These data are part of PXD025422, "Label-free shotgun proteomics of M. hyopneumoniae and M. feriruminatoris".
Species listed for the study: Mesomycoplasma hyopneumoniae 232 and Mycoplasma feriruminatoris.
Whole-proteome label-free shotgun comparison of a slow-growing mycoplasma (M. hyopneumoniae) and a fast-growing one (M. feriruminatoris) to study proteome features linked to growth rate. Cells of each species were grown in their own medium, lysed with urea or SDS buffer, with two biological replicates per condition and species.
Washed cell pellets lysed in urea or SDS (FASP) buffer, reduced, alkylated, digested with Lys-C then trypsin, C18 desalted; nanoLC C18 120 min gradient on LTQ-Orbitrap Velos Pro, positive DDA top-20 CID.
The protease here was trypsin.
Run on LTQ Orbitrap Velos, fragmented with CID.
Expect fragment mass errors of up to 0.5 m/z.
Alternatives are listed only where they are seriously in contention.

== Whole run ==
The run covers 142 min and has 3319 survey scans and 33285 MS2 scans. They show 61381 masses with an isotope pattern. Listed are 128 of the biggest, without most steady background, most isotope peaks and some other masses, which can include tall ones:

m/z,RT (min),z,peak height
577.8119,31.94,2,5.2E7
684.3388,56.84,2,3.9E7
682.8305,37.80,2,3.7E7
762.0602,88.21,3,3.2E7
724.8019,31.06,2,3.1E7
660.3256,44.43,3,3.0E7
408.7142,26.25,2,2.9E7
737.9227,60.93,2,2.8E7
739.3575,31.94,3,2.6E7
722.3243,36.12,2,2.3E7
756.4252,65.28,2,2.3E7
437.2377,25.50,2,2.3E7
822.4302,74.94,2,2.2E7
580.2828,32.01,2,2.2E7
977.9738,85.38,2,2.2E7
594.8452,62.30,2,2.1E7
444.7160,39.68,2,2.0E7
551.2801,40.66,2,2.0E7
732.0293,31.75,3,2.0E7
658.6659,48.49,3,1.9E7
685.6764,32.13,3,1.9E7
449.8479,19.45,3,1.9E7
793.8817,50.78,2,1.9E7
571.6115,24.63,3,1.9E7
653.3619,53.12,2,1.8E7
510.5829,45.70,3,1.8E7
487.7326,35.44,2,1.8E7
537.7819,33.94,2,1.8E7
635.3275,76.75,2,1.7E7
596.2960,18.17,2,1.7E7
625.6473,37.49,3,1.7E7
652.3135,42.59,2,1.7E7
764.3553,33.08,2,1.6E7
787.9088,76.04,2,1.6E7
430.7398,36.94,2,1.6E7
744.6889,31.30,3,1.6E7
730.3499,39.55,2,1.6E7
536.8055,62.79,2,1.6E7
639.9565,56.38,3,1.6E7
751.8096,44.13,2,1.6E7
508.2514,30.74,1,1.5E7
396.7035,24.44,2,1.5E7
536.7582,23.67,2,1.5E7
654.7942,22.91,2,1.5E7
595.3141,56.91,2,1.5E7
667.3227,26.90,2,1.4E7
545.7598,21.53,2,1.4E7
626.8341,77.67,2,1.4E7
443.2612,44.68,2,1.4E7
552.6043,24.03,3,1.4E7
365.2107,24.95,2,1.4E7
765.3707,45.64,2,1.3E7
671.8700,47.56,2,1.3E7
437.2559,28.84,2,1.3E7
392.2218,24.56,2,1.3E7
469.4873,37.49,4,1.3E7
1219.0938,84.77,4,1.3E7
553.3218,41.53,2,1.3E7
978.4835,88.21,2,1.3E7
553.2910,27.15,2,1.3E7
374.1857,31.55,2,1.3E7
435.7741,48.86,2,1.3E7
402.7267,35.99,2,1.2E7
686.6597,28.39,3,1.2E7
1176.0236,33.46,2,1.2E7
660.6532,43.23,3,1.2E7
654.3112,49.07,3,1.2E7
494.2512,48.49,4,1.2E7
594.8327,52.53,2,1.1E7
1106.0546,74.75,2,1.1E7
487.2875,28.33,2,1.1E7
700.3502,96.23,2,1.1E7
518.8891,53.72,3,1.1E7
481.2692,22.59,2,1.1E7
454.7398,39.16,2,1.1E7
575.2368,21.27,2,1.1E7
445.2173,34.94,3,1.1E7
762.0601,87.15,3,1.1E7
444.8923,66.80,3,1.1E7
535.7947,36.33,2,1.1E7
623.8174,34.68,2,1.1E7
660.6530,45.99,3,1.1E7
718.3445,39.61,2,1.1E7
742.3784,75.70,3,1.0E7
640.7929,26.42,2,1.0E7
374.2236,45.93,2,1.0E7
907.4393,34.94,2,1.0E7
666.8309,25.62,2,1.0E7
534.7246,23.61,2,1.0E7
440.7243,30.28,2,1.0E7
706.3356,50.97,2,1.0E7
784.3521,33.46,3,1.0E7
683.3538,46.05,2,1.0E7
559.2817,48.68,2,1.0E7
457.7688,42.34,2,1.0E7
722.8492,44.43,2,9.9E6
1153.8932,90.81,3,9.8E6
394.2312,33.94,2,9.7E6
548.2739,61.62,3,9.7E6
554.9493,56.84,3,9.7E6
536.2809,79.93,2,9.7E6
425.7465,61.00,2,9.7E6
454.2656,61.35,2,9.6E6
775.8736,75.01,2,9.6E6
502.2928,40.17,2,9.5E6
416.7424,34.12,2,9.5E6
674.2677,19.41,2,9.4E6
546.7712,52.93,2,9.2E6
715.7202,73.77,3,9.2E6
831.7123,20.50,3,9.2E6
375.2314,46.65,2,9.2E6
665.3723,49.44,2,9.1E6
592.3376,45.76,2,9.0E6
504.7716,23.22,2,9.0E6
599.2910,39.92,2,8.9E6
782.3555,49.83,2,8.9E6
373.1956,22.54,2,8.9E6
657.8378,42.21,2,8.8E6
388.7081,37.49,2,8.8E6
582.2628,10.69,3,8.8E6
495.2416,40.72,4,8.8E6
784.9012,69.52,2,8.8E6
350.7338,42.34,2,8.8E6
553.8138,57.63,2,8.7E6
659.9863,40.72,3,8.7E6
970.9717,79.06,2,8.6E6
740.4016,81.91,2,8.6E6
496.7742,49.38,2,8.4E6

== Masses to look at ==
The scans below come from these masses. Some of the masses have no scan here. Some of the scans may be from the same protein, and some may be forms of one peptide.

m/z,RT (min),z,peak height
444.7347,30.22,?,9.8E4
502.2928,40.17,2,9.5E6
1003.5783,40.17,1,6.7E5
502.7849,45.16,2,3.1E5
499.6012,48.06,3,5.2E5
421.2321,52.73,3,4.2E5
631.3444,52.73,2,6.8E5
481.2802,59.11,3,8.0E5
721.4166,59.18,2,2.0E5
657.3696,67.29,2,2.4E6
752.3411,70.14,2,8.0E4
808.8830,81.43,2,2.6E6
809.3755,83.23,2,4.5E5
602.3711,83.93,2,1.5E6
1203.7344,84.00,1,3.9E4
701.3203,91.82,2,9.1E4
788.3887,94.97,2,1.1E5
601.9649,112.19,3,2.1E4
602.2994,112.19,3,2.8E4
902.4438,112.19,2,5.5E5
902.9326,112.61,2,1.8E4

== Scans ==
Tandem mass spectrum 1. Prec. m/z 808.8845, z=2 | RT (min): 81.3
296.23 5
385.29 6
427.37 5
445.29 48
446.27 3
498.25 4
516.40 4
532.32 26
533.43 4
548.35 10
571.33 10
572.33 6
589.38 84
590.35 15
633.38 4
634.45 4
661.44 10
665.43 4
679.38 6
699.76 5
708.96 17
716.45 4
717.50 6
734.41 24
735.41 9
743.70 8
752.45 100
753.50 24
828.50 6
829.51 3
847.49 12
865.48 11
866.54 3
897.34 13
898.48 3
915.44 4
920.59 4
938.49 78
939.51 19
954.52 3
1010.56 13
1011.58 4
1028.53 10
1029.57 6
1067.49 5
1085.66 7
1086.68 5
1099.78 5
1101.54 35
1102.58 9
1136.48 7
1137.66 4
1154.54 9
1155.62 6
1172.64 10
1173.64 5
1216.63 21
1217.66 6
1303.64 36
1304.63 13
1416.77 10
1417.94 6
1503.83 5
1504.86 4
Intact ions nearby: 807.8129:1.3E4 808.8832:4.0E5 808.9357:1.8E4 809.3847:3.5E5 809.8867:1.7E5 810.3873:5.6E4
Proposed sequence: ISLSDYWYGSPNSK [99%]
What each peak is:
296.23: b3-18
427.37: y4-18
445.29: y4
446.27: y4+i
498.25: b5-18
516.40: b5
532.32: y5
533.43: y5+i
571.33: y6-18
589.38: y6
590.35: y6+i
661.44: b6-18
679.38: b6
708.96: y12^2
734.41: y7-18
752.45: y7
753.50: y7+i
847.49: b7-18
865.48: b7
866.54: b7+i
920.59: y8-18
938.49: y8
939.51: y8+i
1010.56: b8-18
1011.58: b8-18+i
1028.53: b8
1029.57: b8+i
1067.49: b9-18
1085.66: b9
1086.68: b9+i
1101.54: y9
1102.58: y9+i
1154.54: b10-18
1155.62: b10-18+i
1172.64: b10
1173.64: b10+i
1216.63: y10
1217.66: y10+i
1303.64: y11
1304.63: y11+i
1416.77: y12
1417.94: y12+i
1503.83: y13
1504.86: y13+i

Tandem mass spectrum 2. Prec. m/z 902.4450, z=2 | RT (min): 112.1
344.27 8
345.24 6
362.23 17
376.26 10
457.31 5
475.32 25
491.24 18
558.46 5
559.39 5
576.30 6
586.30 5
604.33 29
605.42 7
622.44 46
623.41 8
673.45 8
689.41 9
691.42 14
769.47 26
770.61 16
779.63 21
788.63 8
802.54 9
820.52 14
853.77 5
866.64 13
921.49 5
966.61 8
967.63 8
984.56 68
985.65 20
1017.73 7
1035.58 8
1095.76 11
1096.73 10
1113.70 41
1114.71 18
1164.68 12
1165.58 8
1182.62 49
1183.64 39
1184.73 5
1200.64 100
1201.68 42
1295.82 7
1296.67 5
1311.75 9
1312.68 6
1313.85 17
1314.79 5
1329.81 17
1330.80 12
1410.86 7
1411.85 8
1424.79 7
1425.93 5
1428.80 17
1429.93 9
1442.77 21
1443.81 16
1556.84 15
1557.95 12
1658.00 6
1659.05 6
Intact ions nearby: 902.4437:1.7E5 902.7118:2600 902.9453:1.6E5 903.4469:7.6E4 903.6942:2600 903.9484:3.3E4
Proposed sequence: DLFDLSETNFFLNTK [99%]
What each peak is:
344.27: y3-18
362.23: y3
376.26: b3
457.31: y4-18
475.32: y4
491.24: b4
576.30: a5
586.30: b5-18
604.33: b5
622.44: y5
623.41: y5+i
673.45: b6-18
691.42: b6
769.47: y6
770.61: y6+i
779.63: y13-18^2
788.63: y13^2
802.54: b7-18
820.52: b7
921.49: b8
966.61: y8-18
984.56: y8
985.65: y8+i
1035.58: b9
1113.70: y9
1114.71: y9+i
1164.68: b10-18
1182.62: b10
1183.64: b10+i
1200.64: y10
1201.68: y10+i
1295.82: y11-18
1311.75: b11-18
1313.85: y11
1314.79: y11+i
1329.81: b11
1330.80: b11+i
1410.86: y12-18
1411.85: y12-17
1424.79: b12-18
1425.93: b12-18+i
1428.80: y12
1429.93: y12+i
1442.77: b12
1443.81: b12+i
1556.84: b13
1557.95: b13+i
1658.00: b14
1659.05: b14+i

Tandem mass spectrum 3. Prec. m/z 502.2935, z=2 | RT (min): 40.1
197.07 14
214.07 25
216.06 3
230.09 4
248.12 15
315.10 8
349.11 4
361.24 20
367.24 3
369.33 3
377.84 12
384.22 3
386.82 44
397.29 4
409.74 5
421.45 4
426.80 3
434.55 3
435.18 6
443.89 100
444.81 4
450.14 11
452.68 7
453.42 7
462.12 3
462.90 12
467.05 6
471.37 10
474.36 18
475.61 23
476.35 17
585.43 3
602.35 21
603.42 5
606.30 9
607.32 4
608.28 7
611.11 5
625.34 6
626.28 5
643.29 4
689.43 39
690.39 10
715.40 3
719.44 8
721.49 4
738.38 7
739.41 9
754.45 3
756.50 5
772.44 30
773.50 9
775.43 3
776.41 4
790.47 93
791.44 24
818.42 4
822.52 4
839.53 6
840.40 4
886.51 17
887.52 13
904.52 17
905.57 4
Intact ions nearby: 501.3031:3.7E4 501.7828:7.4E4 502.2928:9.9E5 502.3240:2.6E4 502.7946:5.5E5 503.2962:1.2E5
Proposed sequence: VNTSQILTK [99%]
What each peak is:
197.07: b2-17
214.07: b2
230.09: y2-18
248.12: y2
315.10: b3
361.24: y3
384.22: b4-18
386.82: y7-18^2
443.89: y8-18^2
474.36: y4
585.43: y5-17
602.35: y5
603.42: y5+i
625.34: b6-18
643.29: b6
689.43: y6
690.39: y6+i
738.38: b7-18
739.41: b7-17
756.50: b7
772.44: y7-18
773.50: y7-18+i
790.47: y7
791.44: y7+i
839.53: b8-18
886.51: y8-18
904.52: y8
905.57: y8+i

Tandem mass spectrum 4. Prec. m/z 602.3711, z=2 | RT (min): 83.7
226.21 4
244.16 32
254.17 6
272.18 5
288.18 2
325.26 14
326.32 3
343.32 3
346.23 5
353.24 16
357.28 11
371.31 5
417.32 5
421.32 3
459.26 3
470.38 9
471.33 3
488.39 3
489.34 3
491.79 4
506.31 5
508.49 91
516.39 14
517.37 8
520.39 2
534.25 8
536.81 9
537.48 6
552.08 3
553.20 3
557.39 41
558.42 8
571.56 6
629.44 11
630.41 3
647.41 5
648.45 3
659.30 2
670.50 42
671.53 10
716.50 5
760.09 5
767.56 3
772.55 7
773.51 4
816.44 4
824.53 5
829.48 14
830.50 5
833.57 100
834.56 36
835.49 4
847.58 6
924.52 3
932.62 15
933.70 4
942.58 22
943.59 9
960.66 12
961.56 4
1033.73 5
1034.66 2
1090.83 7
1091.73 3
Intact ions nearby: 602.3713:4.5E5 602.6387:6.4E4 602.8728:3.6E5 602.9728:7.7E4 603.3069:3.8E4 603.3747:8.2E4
Proposed sequence: IGTVYLSIIPK [99%]
What each peak is:
226.21: y2-18
244.16: y2 or a3
254.17: b3-18
272.18: b3
343.32: a4
353.24: b4-18
357.28: y3
371.31: b4
417.32: y7^2
470.38: y4
471.33: y4+i
506.31: a5
508.49: y9-18^2
516.39: b5-18
534.25: b5
557.39: y5
558.42: y5+i
629.44: b6-18
630.41: b6-18+i
647.41: b6
648.45: b6+i
670.50: y6
671.53: y6+i
716.50: b7-18
816.44: y7-17
829.48: b8-18
830.50: b8-18+i
833.57: y7
834.56: y7+i
847.58: b8
932.62: y8
933.70: y8+i
942.58: b9-18
943.59: b9-18+i
960.66: b9
961.56: b9+i
1033.73: y9
1034.66: y9+i
1090.83: y10
1091.73: y10+i

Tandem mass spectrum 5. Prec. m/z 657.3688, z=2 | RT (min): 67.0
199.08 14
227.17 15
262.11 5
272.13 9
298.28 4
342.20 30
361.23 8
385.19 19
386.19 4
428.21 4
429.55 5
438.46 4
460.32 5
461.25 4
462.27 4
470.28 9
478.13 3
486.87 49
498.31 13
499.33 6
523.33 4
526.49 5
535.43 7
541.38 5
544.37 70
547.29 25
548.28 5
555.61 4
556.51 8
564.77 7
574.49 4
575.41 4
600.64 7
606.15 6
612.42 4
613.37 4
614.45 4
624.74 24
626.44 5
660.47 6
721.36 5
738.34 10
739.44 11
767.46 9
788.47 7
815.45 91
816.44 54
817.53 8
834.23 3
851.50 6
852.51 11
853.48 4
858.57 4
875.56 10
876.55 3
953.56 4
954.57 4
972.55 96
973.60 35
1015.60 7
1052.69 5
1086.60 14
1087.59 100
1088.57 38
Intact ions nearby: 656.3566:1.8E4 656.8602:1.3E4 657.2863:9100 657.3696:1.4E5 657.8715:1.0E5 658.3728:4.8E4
Proposed sequence: LLDPSQISVVDK [99%]
What each peak is:
199.08: a2
227.17: b2
262.11: y2
342.20: b3
361.23: y3
460.32: y4
486.87: y9^2
498.31: a5
544.37: y10^2
547.29: y5
548.28: y5+i
660.47: y6
739.44: a7
767.46: b7
788.47: y7
875.56: y8
876.55: y8+i
953.56: b9
954.57: y9-18
972.55: y9
973.60: y9+i
1052.69: b10
1087.59: y10
1088.57: y10+i

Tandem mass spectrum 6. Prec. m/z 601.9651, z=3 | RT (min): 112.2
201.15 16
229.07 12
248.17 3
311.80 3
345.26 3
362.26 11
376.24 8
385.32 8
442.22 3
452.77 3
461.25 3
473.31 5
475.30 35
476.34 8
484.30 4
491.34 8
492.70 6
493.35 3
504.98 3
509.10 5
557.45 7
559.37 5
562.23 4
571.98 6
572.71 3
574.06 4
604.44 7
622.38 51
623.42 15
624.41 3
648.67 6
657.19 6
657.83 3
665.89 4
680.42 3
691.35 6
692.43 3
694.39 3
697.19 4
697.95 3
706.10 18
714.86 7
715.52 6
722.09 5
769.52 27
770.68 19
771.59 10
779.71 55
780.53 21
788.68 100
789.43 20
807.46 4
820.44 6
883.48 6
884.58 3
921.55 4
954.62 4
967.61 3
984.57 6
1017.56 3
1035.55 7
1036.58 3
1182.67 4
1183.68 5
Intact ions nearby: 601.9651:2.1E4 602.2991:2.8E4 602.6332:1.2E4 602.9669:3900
The same neutral mass as scan 2, in a different charge state and at about the same time. The peaks in common include that scan's b8, b9, y3, y4, y5, y6, y8 and y13^2.
Proposed sequence: DLFDLSETNFFLNTK [99%]
What each peak is:
201.15: a2
229.07: b2
248.17: y2
345.26: y3-17
362.26: y3
376.24: b3
385.32: y6^2
442.22: y7^2
461.25: b8^2
473.31: b4-18
475.30: y4
476.34: y4+i
491.34: b4
557.45: y9^2
622.38: y5
623.42: y5+i
691.35: b6
692.43: b6+i
706.10: y12-18^2
714.86: y12^2
722.09: b12^2
769.52: y6
788.68: y13^2
820.44: b7
883.48: y7
884.58: y7+i
921.55: b8
984.57: y8
1035.55: b9
1036.58: b9+i

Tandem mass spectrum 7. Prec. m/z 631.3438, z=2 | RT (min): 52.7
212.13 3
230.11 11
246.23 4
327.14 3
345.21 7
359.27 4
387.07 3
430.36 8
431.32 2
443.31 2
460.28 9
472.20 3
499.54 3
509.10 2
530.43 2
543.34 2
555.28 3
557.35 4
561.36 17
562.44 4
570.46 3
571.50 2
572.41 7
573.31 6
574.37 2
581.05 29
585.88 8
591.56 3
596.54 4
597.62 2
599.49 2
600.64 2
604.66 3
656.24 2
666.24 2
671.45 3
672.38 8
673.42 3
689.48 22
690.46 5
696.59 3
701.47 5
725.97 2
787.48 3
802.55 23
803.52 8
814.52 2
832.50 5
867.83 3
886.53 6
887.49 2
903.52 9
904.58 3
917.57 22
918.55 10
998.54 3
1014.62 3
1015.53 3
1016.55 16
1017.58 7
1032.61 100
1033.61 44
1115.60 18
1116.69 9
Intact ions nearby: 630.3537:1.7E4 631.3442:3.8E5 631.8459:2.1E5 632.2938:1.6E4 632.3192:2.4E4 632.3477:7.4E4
Proposed sequence: TKDDLQMALVK [99%]
What each peak is:
212.13: b2-18
230.11: b2
246.23: y2
327.14: b3-18
345.21: b3
359.27: y3
430.36: y4
431.32: y4+i
443.31: b4-17
460.28: b4
555.28: b5-18
561.36: y5
562.44: y5+i
573.31: b5
574.37: b5+i
581.05: y10^2
671.45: y6-18
672.38: y6-17
689.48: y6
690.46: y6+i
701.47: b6
802.55: y7
803.52: y7+i
814.52: b7-18
832.50: b7
886.53: b8-17
887.49: b8-17+i
903.52: b8
904.58: b8+i
917.57: y8
918.55: y8+i
998.54: b9-18
1014.62: y9-18
1016.55: b9
1017.58: b9+i
1032.61: y9
1033.61: y9+i
1115.60: b10
1116.69: b10+i

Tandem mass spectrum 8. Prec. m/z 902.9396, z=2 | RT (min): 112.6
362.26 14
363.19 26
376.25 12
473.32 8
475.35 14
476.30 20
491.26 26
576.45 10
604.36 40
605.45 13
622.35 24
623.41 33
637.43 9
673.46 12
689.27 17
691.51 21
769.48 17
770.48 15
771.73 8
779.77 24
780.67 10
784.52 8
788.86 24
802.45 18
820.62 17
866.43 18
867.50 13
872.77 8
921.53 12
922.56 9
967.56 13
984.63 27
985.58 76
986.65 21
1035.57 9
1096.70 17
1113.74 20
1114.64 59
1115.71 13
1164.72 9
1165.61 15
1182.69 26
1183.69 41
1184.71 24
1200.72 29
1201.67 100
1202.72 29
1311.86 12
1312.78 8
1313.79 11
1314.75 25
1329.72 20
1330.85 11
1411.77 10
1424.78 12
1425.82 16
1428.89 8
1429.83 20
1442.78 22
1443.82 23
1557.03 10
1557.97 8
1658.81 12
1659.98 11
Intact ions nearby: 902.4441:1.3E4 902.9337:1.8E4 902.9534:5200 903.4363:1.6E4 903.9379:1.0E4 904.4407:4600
Compared with scan 2, this peptide measures about 0.99 Da heavier. Shared peaks include scan 2's b4, b5, b6, b8, b9, b10, b11 and b12.
Proposed sequence: DLFDLSETNFFLN(+0.98)TK [90%]
What each peak is:
363.19: y3
376.25: b3
473.32: b4-18
476.30: y4
491.26: b4
576.45: a5
604.36: b5
623.41: y5
673.46: b6-18
691.51: b6
770.48: y6
802.45: b7-18
921.53: b8
922.56: b8+i
967.56: y8-18
985.58: y8
986.65: y8+i
1035.57: b9
1114.64: y9
1115.71: y9+i
1165.61: b10-17
1182.69: b10
1183.69: y10-18
1184.71: y10-18+i
1201.67: y10
1202.72: y10+i
1314.75: y11
1329.72: b11
1330.85: b11+i
1411.77: y12-18
1424.78: b12-18
1425.82: b12-17
1429.83: y12
1442.78: b12
1443.82: b12+i
1658.81: b14
1659.98: b14+i

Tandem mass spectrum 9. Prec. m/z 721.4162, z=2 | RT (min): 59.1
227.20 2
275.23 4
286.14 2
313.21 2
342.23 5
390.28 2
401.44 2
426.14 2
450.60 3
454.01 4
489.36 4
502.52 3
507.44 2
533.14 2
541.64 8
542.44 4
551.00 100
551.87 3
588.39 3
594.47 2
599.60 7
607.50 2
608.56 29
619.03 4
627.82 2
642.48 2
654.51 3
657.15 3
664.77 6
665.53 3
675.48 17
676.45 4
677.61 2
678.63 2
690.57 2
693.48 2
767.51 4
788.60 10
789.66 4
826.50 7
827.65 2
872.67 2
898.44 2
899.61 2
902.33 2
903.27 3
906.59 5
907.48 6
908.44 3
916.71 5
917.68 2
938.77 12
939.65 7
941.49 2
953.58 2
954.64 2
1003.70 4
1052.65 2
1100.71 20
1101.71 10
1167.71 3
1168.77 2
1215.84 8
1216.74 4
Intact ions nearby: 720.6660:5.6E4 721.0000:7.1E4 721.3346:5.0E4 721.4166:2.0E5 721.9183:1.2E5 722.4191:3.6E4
Compared with scan 5, the neutral mass is about 128.09 Da heavier. The peaks in common include scan 5's b2, b3, b7, b9 and b10. Shifted by that mass: scan 5's y2 to 390.28 (y3 here), y3 to 489.36 (y4 here), y4 to 588.39 (y5 here), y5 to 675.48 (y6 here), y6 to 788.60 (y7 here).
Proposed sequence: LLDPSQISVVDKK [99%]
What each peak is:
227.20: b2
275.23: y2
342.23: b3
390.28: y3
489.36: y4
502.52: y9^2
551.00: y10^2
588.39: y5
608.56: y11^2
654.51: b6
675.48: y6
676.45: y6+i
767.51: b7
788.60: y7
789.66: y7+i
826.50: a8
899.61: y8-17
916.71: y8
917.68: y8+i
953.58: b9
1003.70: y9
1052.65: b10
1100.71: y10
1101.71: y10+i
1167.71: b11
1168.77: b11+i
1215.84: y11
1216.74: y11+i

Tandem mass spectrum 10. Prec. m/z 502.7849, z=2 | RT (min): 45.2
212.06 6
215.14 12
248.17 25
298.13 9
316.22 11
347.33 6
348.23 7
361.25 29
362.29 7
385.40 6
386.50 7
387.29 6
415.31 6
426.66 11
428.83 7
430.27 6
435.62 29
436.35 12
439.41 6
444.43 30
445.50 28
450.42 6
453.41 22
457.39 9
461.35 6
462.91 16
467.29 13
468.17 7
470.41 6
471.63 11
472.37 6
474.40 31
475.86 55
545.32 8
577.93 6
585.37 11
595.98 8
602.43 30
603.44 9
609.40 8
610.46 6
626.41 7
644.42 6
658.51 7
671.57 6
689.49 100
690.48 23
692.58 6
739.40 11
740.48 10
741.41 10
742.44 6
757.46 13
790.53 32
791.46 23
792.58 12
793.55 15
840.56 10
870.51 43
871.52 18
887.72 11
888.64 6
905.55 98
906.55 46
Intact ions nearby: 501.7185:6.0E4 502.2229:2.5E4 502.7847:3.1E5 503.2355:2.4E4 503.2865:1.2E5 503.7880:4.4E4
Relative to scan 3, this peptide measures about 0.98 Da heavier. The peaks in common include scan 3's y2, y3, y4, y5, y6 and y7.
Proposed sequence: VN(+0.98)TSQILTK [99%]
What each peak is:
215.14: b2
248.17: y2
298.13: b3-18
316.22: b3
361.25: y3
362.29: y3+i
453.41: y8^2
457.39: y4-17
474.40: y4
585.37: y5-17
602.43: y5
603.44: y5+i
626.41: b6-18
644.42: b6
671.57: y6-18
689.49: y6
690.48: y6+i
739.40: b7-18
757.46: b7
790.53: y7
840.56: b8-18
905.55: y8
906.55: y8+i

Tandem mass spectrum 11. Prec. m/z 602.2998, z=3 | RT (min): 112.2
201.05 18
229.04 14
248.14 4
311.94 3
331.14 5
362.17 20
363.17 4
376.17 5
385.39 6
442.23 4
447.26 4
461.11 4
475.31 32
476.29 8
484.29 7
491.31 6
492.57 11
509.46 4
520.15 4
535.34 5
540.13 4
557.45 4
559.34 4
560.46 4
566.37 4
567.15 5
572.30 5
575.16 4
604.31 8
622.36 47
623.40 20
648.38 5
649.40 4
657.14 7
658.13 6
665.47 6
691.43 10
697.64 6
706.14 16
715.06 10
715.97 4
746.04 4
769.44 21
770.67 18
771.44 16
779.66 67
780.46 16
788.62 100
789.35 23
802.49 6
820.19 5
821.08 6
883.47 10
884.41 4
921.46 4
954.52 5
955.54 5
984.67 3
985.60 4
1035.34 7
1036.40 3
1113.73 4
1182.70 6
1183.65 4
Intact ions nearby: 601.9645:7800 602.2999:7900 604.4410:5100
Proposed sequence: DLFDLSETNFFLNTK via the M+1 peak [99%]
What each peak is:
201.05: a2
229.04: b2
248.14: y2
362.17: y3
363.17: y3+i
376.17: b3
442.23: y7^2
475.31: y4
476.29: y4+i
491.31: b4
492.57: y8^2
557.45: y9^2
604.31: b5
622.36: y5
623.40: y5+i
665.47: b11^2
691.43: b6
706.14: y12-18^2
715.06: y12^2
769.44: y6
788.62: y13^2
883.47: y7
884.41: y7+i
921.46: b8
984.67: y8

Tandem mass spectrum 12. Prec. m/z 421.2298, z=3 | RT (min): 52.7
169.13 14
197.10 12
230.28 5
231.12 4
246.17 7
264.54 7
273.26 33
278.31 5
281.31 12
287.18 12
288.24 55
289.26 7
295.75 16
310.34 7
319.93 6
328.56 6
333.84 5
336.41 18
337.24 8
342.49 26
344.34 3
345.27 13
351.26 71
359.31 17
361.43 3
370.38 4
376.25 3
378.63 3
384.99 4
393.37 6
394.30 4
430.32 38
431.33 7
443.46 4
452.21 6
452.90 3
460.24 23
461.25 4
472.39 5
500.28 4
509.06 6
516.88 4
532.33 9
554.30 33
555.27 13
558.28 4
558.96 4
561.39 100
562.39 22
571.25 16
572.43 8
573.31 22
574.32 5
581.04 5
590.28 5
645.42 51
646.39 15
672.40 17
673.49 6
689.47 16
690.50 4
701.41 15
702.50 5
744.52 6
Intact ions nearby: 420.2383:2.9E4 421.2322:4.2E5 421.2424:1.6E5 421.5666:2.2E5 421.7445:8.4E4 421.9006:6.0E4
Same neutral mass as scan 7, in a different charge state and at about the same time. Recurring here: scan 7's b5, b6, y2, y3, y4, y5, y6 and y10^2.
Proposed sequence: TKDDLQMALVK [90%]
What each peak is:
230.28: b2
246.17: y2
281.31: y5^2
287.18: b5^2
345.27: b3 or y6^2
351.26: b6^2
359.31: y3
430.32: y4
431.33: y4+i
452.21: b8^2
460.24: b4
461.25: b4+i
516.88: y9^2
561.39: y5
562.39: y5+i
573.31: b5
574.32: b5+i
581.04: y10^2
672.40: y6-17
673.49: y6-17+i
689.47: y6
690.50: y6+i
701.41: b6
702.50: b6+i

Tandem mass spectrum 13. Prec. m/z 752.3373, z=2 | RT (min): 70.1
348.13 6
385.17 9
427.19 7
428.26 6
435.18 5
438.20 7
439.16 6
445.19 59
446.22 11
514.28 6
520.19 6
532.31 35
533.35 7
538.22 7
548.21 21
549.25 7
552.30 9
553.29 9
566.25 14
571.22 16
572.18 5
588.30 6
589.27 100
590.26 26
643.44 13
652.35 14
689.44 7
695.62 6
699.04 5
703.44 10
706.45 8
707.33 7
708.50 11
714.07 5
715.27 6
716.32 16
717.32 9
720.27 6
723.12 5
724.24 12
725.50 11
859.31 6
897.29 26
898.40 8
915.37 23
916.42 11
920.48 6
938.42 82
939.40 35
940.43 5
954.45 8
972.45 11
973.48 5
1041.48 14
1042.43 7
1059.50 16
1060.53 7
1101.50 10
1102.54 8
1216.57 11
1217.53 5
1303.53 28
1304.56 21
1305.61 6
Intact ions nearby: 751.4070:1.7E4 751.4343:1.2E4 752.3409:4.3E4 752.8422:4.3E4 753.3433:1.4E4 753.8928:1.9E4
Against scan 1, this peptide measures about 113.09 Da lighter. Recurring here: scan 1's y4, y5, y6, y8, y9, y10 and y11. Shifted by that mass, divided by the ion's charge: that scan's b6 to 566.25 (b5 here), b8 to 915.37 (b7 here), b9 to 972.45 (b8 here), b10 to 1059.50 (b9 here), y12^2 to 652.35 (y11^2 here).
Proposed sequence: SLSDYWYGSPNSK [99%]
What each peak is:
348.13: y3
385.17: b4-18
427.19: y4-18
445.19: y4
446.22: y4+i
514.28: y5-18
532.31: y5
533.35: y5+i
538.22: a5
548.21: b5-18
566.25: b5
571.22: y6-18
589.27: y6
590.26: y6+i
643.44: y11-18^2
652.35: y11^2
897.29: b7-18
915.37: b7
916.42: b7+i
920.48: y8-18
938.42: y8
939.40: y8+i
954.45: b8-18
972.45: b8
973.48: b8+i
1041.48: b9-18
1059.50: b9
1060.53: b9+i
1101.50: y9
1102.54: y9+i
1216.57: y10
1217.53: y10+i
1303.53: y11
1304.56: y11+i

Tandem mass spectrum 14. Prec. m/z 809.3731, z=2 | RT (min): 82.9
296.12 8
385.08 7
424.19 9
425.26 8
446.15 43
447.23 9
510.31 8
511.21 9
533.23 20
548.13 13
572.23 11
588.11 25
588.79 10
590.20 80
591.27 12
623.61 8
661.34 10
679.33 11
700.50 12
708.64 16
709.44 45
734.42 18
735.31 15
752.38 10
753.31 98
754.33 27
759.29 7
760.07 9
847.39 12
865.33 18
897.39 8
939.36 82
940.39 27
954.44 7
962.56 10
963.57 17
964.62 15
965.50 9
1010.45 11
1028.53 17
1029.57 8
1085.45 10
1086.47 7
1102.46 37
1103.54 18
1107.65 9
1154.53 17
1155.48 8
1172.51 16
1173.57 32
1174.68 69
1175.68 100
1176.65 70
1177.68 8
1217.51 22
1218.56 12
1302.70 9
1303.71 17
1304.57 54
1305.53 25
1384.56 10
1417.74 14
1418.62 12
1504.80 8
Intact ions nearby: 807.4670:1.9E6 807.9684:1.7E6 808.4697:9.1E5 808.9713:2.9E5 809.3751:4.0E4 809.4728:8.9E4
Compared with scan 1, this peptide measures about 0.98 Da heavier. Shared peaks include that scan's b6, b7, b8, b9, b10 and y12^2.
Proposed sequence: ISLSDYWYGSPN(+0.98)SK [95%]
What each peak is:
296.12: b3-18
446.15: y4
447.23: y4+i
533.23: y5
572.23: y6-18
590.20: y6
591.27: y6+i
661.34: b6-18
679.33: b6
709.44: y12^2
753.31: y7
754.33: y7+i
847.39: b7-18
865.33: b7
939.36: y8
940.39: y8+i
1010.45: b8-18
1028.53: b8
1029.57: b8+i
1085.45: b9
1086.47: b9+i
1102.46: y9
1103.54: y9+i
1154.53: b10-18
1172.51: b10
1217.51: y10
1218.56: y10+i
1304.57: y11
1305.53: y11+i
1384.56: b12
1417.74: y12
1418.62: y12+i
1504.80: y13

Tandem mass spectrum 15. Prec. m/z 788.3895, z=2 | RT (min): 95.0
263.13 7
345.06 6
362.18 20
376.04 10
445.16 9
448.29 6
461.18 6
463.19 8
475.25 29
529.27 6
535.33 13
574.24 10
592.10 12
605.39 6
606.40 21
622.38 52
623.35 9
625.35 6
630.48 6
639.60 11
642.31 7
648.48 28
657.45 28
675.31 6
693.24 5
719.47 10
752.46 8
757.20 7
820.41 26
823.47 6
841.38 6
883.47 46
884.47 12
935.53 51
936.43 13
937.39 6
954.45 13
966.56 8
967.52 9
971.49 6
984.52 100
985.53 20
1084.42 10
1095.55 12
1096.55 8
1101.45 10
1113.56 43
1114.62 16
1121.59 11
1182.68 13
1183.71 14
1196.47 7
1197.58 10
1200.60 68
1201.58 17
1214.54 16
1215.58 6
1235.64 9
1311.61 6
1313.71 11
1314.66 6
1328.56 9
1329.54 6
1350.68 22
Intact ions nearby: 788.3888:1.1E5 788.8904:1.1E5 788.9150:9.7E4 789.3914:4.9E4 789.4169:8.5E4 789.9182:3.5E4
Relative to scan 6, this peptide measures about 228.11 Da lighter. Recurring here: scan 6's y3, y4, y5, y7 and y8. Moved by the same mass: that scan's b4 to 263.13 (b2 here), b6 to 463.19 (b4 here), b8 to 693.24 (b6 here).
Proposed sequence: FDLSETNFFLNTK [99%]
What each peak is:
263.13: b2
362.18: y3
376.04: b3
445.16: b4-18
463.19: b4
475.25: y4
574.24: b5-18
605.39: y5-17
622.38: y5
623.35: y5+i
648.48: y11-18^2
657.45: y11^2
675.31: b6-18
693.24: b6
752.46: y6-17
883.47: y7
884.47: y7+i
954.45: b8
966.56: y8-18
967.52: y8-17
984.52: y8
985.53: y8+i
1084.42: b9-17
1095.55: y9-18
1101.45: b9
1113.56: y9
1114.62: y9+i
1196.47: b10-18
1197.58: b10-17
1200.60: y10
1201.58: y10+i
1214.54: b10
1215.58: b10+i
1311.61: b11-17
1313.71: y11
1314.66: y11+i
1328.56: b11
1329.54: b11+i

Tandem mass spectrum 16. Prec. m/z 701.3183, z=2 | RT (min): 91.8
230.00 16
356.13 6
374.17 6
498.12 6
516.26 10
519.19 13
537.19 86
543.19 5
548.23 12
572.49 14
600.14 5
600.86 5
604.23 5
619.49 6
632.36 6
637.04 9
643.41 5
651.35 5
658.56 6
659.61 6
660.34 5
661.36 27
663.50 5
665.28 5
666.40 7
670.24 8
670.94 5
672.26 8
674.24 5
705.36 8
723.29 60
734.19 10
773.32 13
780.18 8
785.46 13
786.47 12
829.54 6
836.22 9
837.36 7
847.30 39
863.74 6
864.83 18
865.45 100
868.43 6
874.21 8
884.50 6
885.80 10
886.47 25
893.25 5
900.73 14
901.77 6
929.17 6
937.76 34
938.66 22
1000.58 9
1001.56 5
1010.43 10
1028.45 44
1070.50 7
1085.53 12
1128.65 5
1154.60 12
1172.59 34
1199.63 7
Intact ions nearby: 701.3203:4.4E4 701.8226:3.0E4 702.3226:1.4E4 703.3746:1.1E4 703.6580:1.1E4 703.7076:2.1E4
Compared with scan 1, the neutral mass is about 215.13 Da lighter. The peaks in common include scan 1's b5, b7, b8, b9 and b10. Moved by the same mass: scan 1's y4 to 230.00 (y2 here), y6 to 374.17 (y4 here), y7 to 537.19 (y5 here), y8 to 723.29 (y6 here), y9 to 886.47 (y7 here).
Proposed sequence: ISLSDYWYGSPN [99%]
What each peak is:
230.00: y2
356.13: y4-18
374.17: y4
516.26: b5
519.19: y5-18
537.19: y5
651.35: a6
661.36: b6-18
705.36: y6-18
723.29: y6
847.30: b7-18
865.45: b7
868.43: y7-18
886.47: y7
1010.43: b8-18
1028.45: b8
1070.50: y9-18
1085.53: b9
1154.60: b10-18
1172.59: b10

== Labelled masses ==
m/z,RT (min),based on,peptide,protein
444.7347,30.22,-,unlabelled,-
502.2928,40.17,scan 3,VNTSQILTK,P102
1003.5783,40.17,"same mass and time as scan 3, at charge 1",VNTSQILTK,P102
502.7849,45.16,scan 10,VN(+0.98)TSQILTK,P102
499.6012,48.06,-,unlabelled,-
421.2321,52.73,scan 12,TKDDLQMALVK,P102
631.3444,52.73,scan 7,TKDDLQMALVK,P102
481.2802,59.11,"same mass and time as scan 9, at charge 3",LLDPSQISVVDKK,P102
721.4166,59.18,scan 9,LLDPSQISVVDKK,P102
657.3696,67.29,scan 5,LLDPSQISVVDK,P102
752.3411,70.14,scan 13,SLSDYWYGSPNSK,P102
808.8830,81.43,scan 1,ISLSDYWYGSPNSK,P102
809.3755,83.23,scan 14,ISLSDYWYGSPN(+0.98)SK,P102
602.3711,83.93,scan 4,IGTVYLSIIPK,P102
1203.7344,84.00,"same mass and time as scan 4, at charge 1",IGTVYLSIIPK,P102
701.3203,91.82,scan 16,ISLSDYWYGSPN,P102
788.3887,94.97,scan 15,FDLSETNFFLNTK,P102
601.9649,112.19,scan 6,DLFDLSETNFFLNTK,P102
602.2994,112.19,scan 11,DLFDLSETNFFLNTK via the M+1 peak,P102
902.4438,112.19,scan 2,DLFDLSETNFFLNTK,P102
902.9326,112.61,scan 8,DLFDLSETNFFLN(+0.98)TK,P102

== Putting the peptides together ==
- Scans 1, 2, 3, 4, 5, 6, 7, 8, 9, 10, 11, 12, 13, 14, 15 and 16: 10 peptides of Protein p102 (P102, Q601M0, Mesomycoplasma hyopneumoniae). These scans cover residues 304-314, 317-339 and 345-383 of its 904 residues.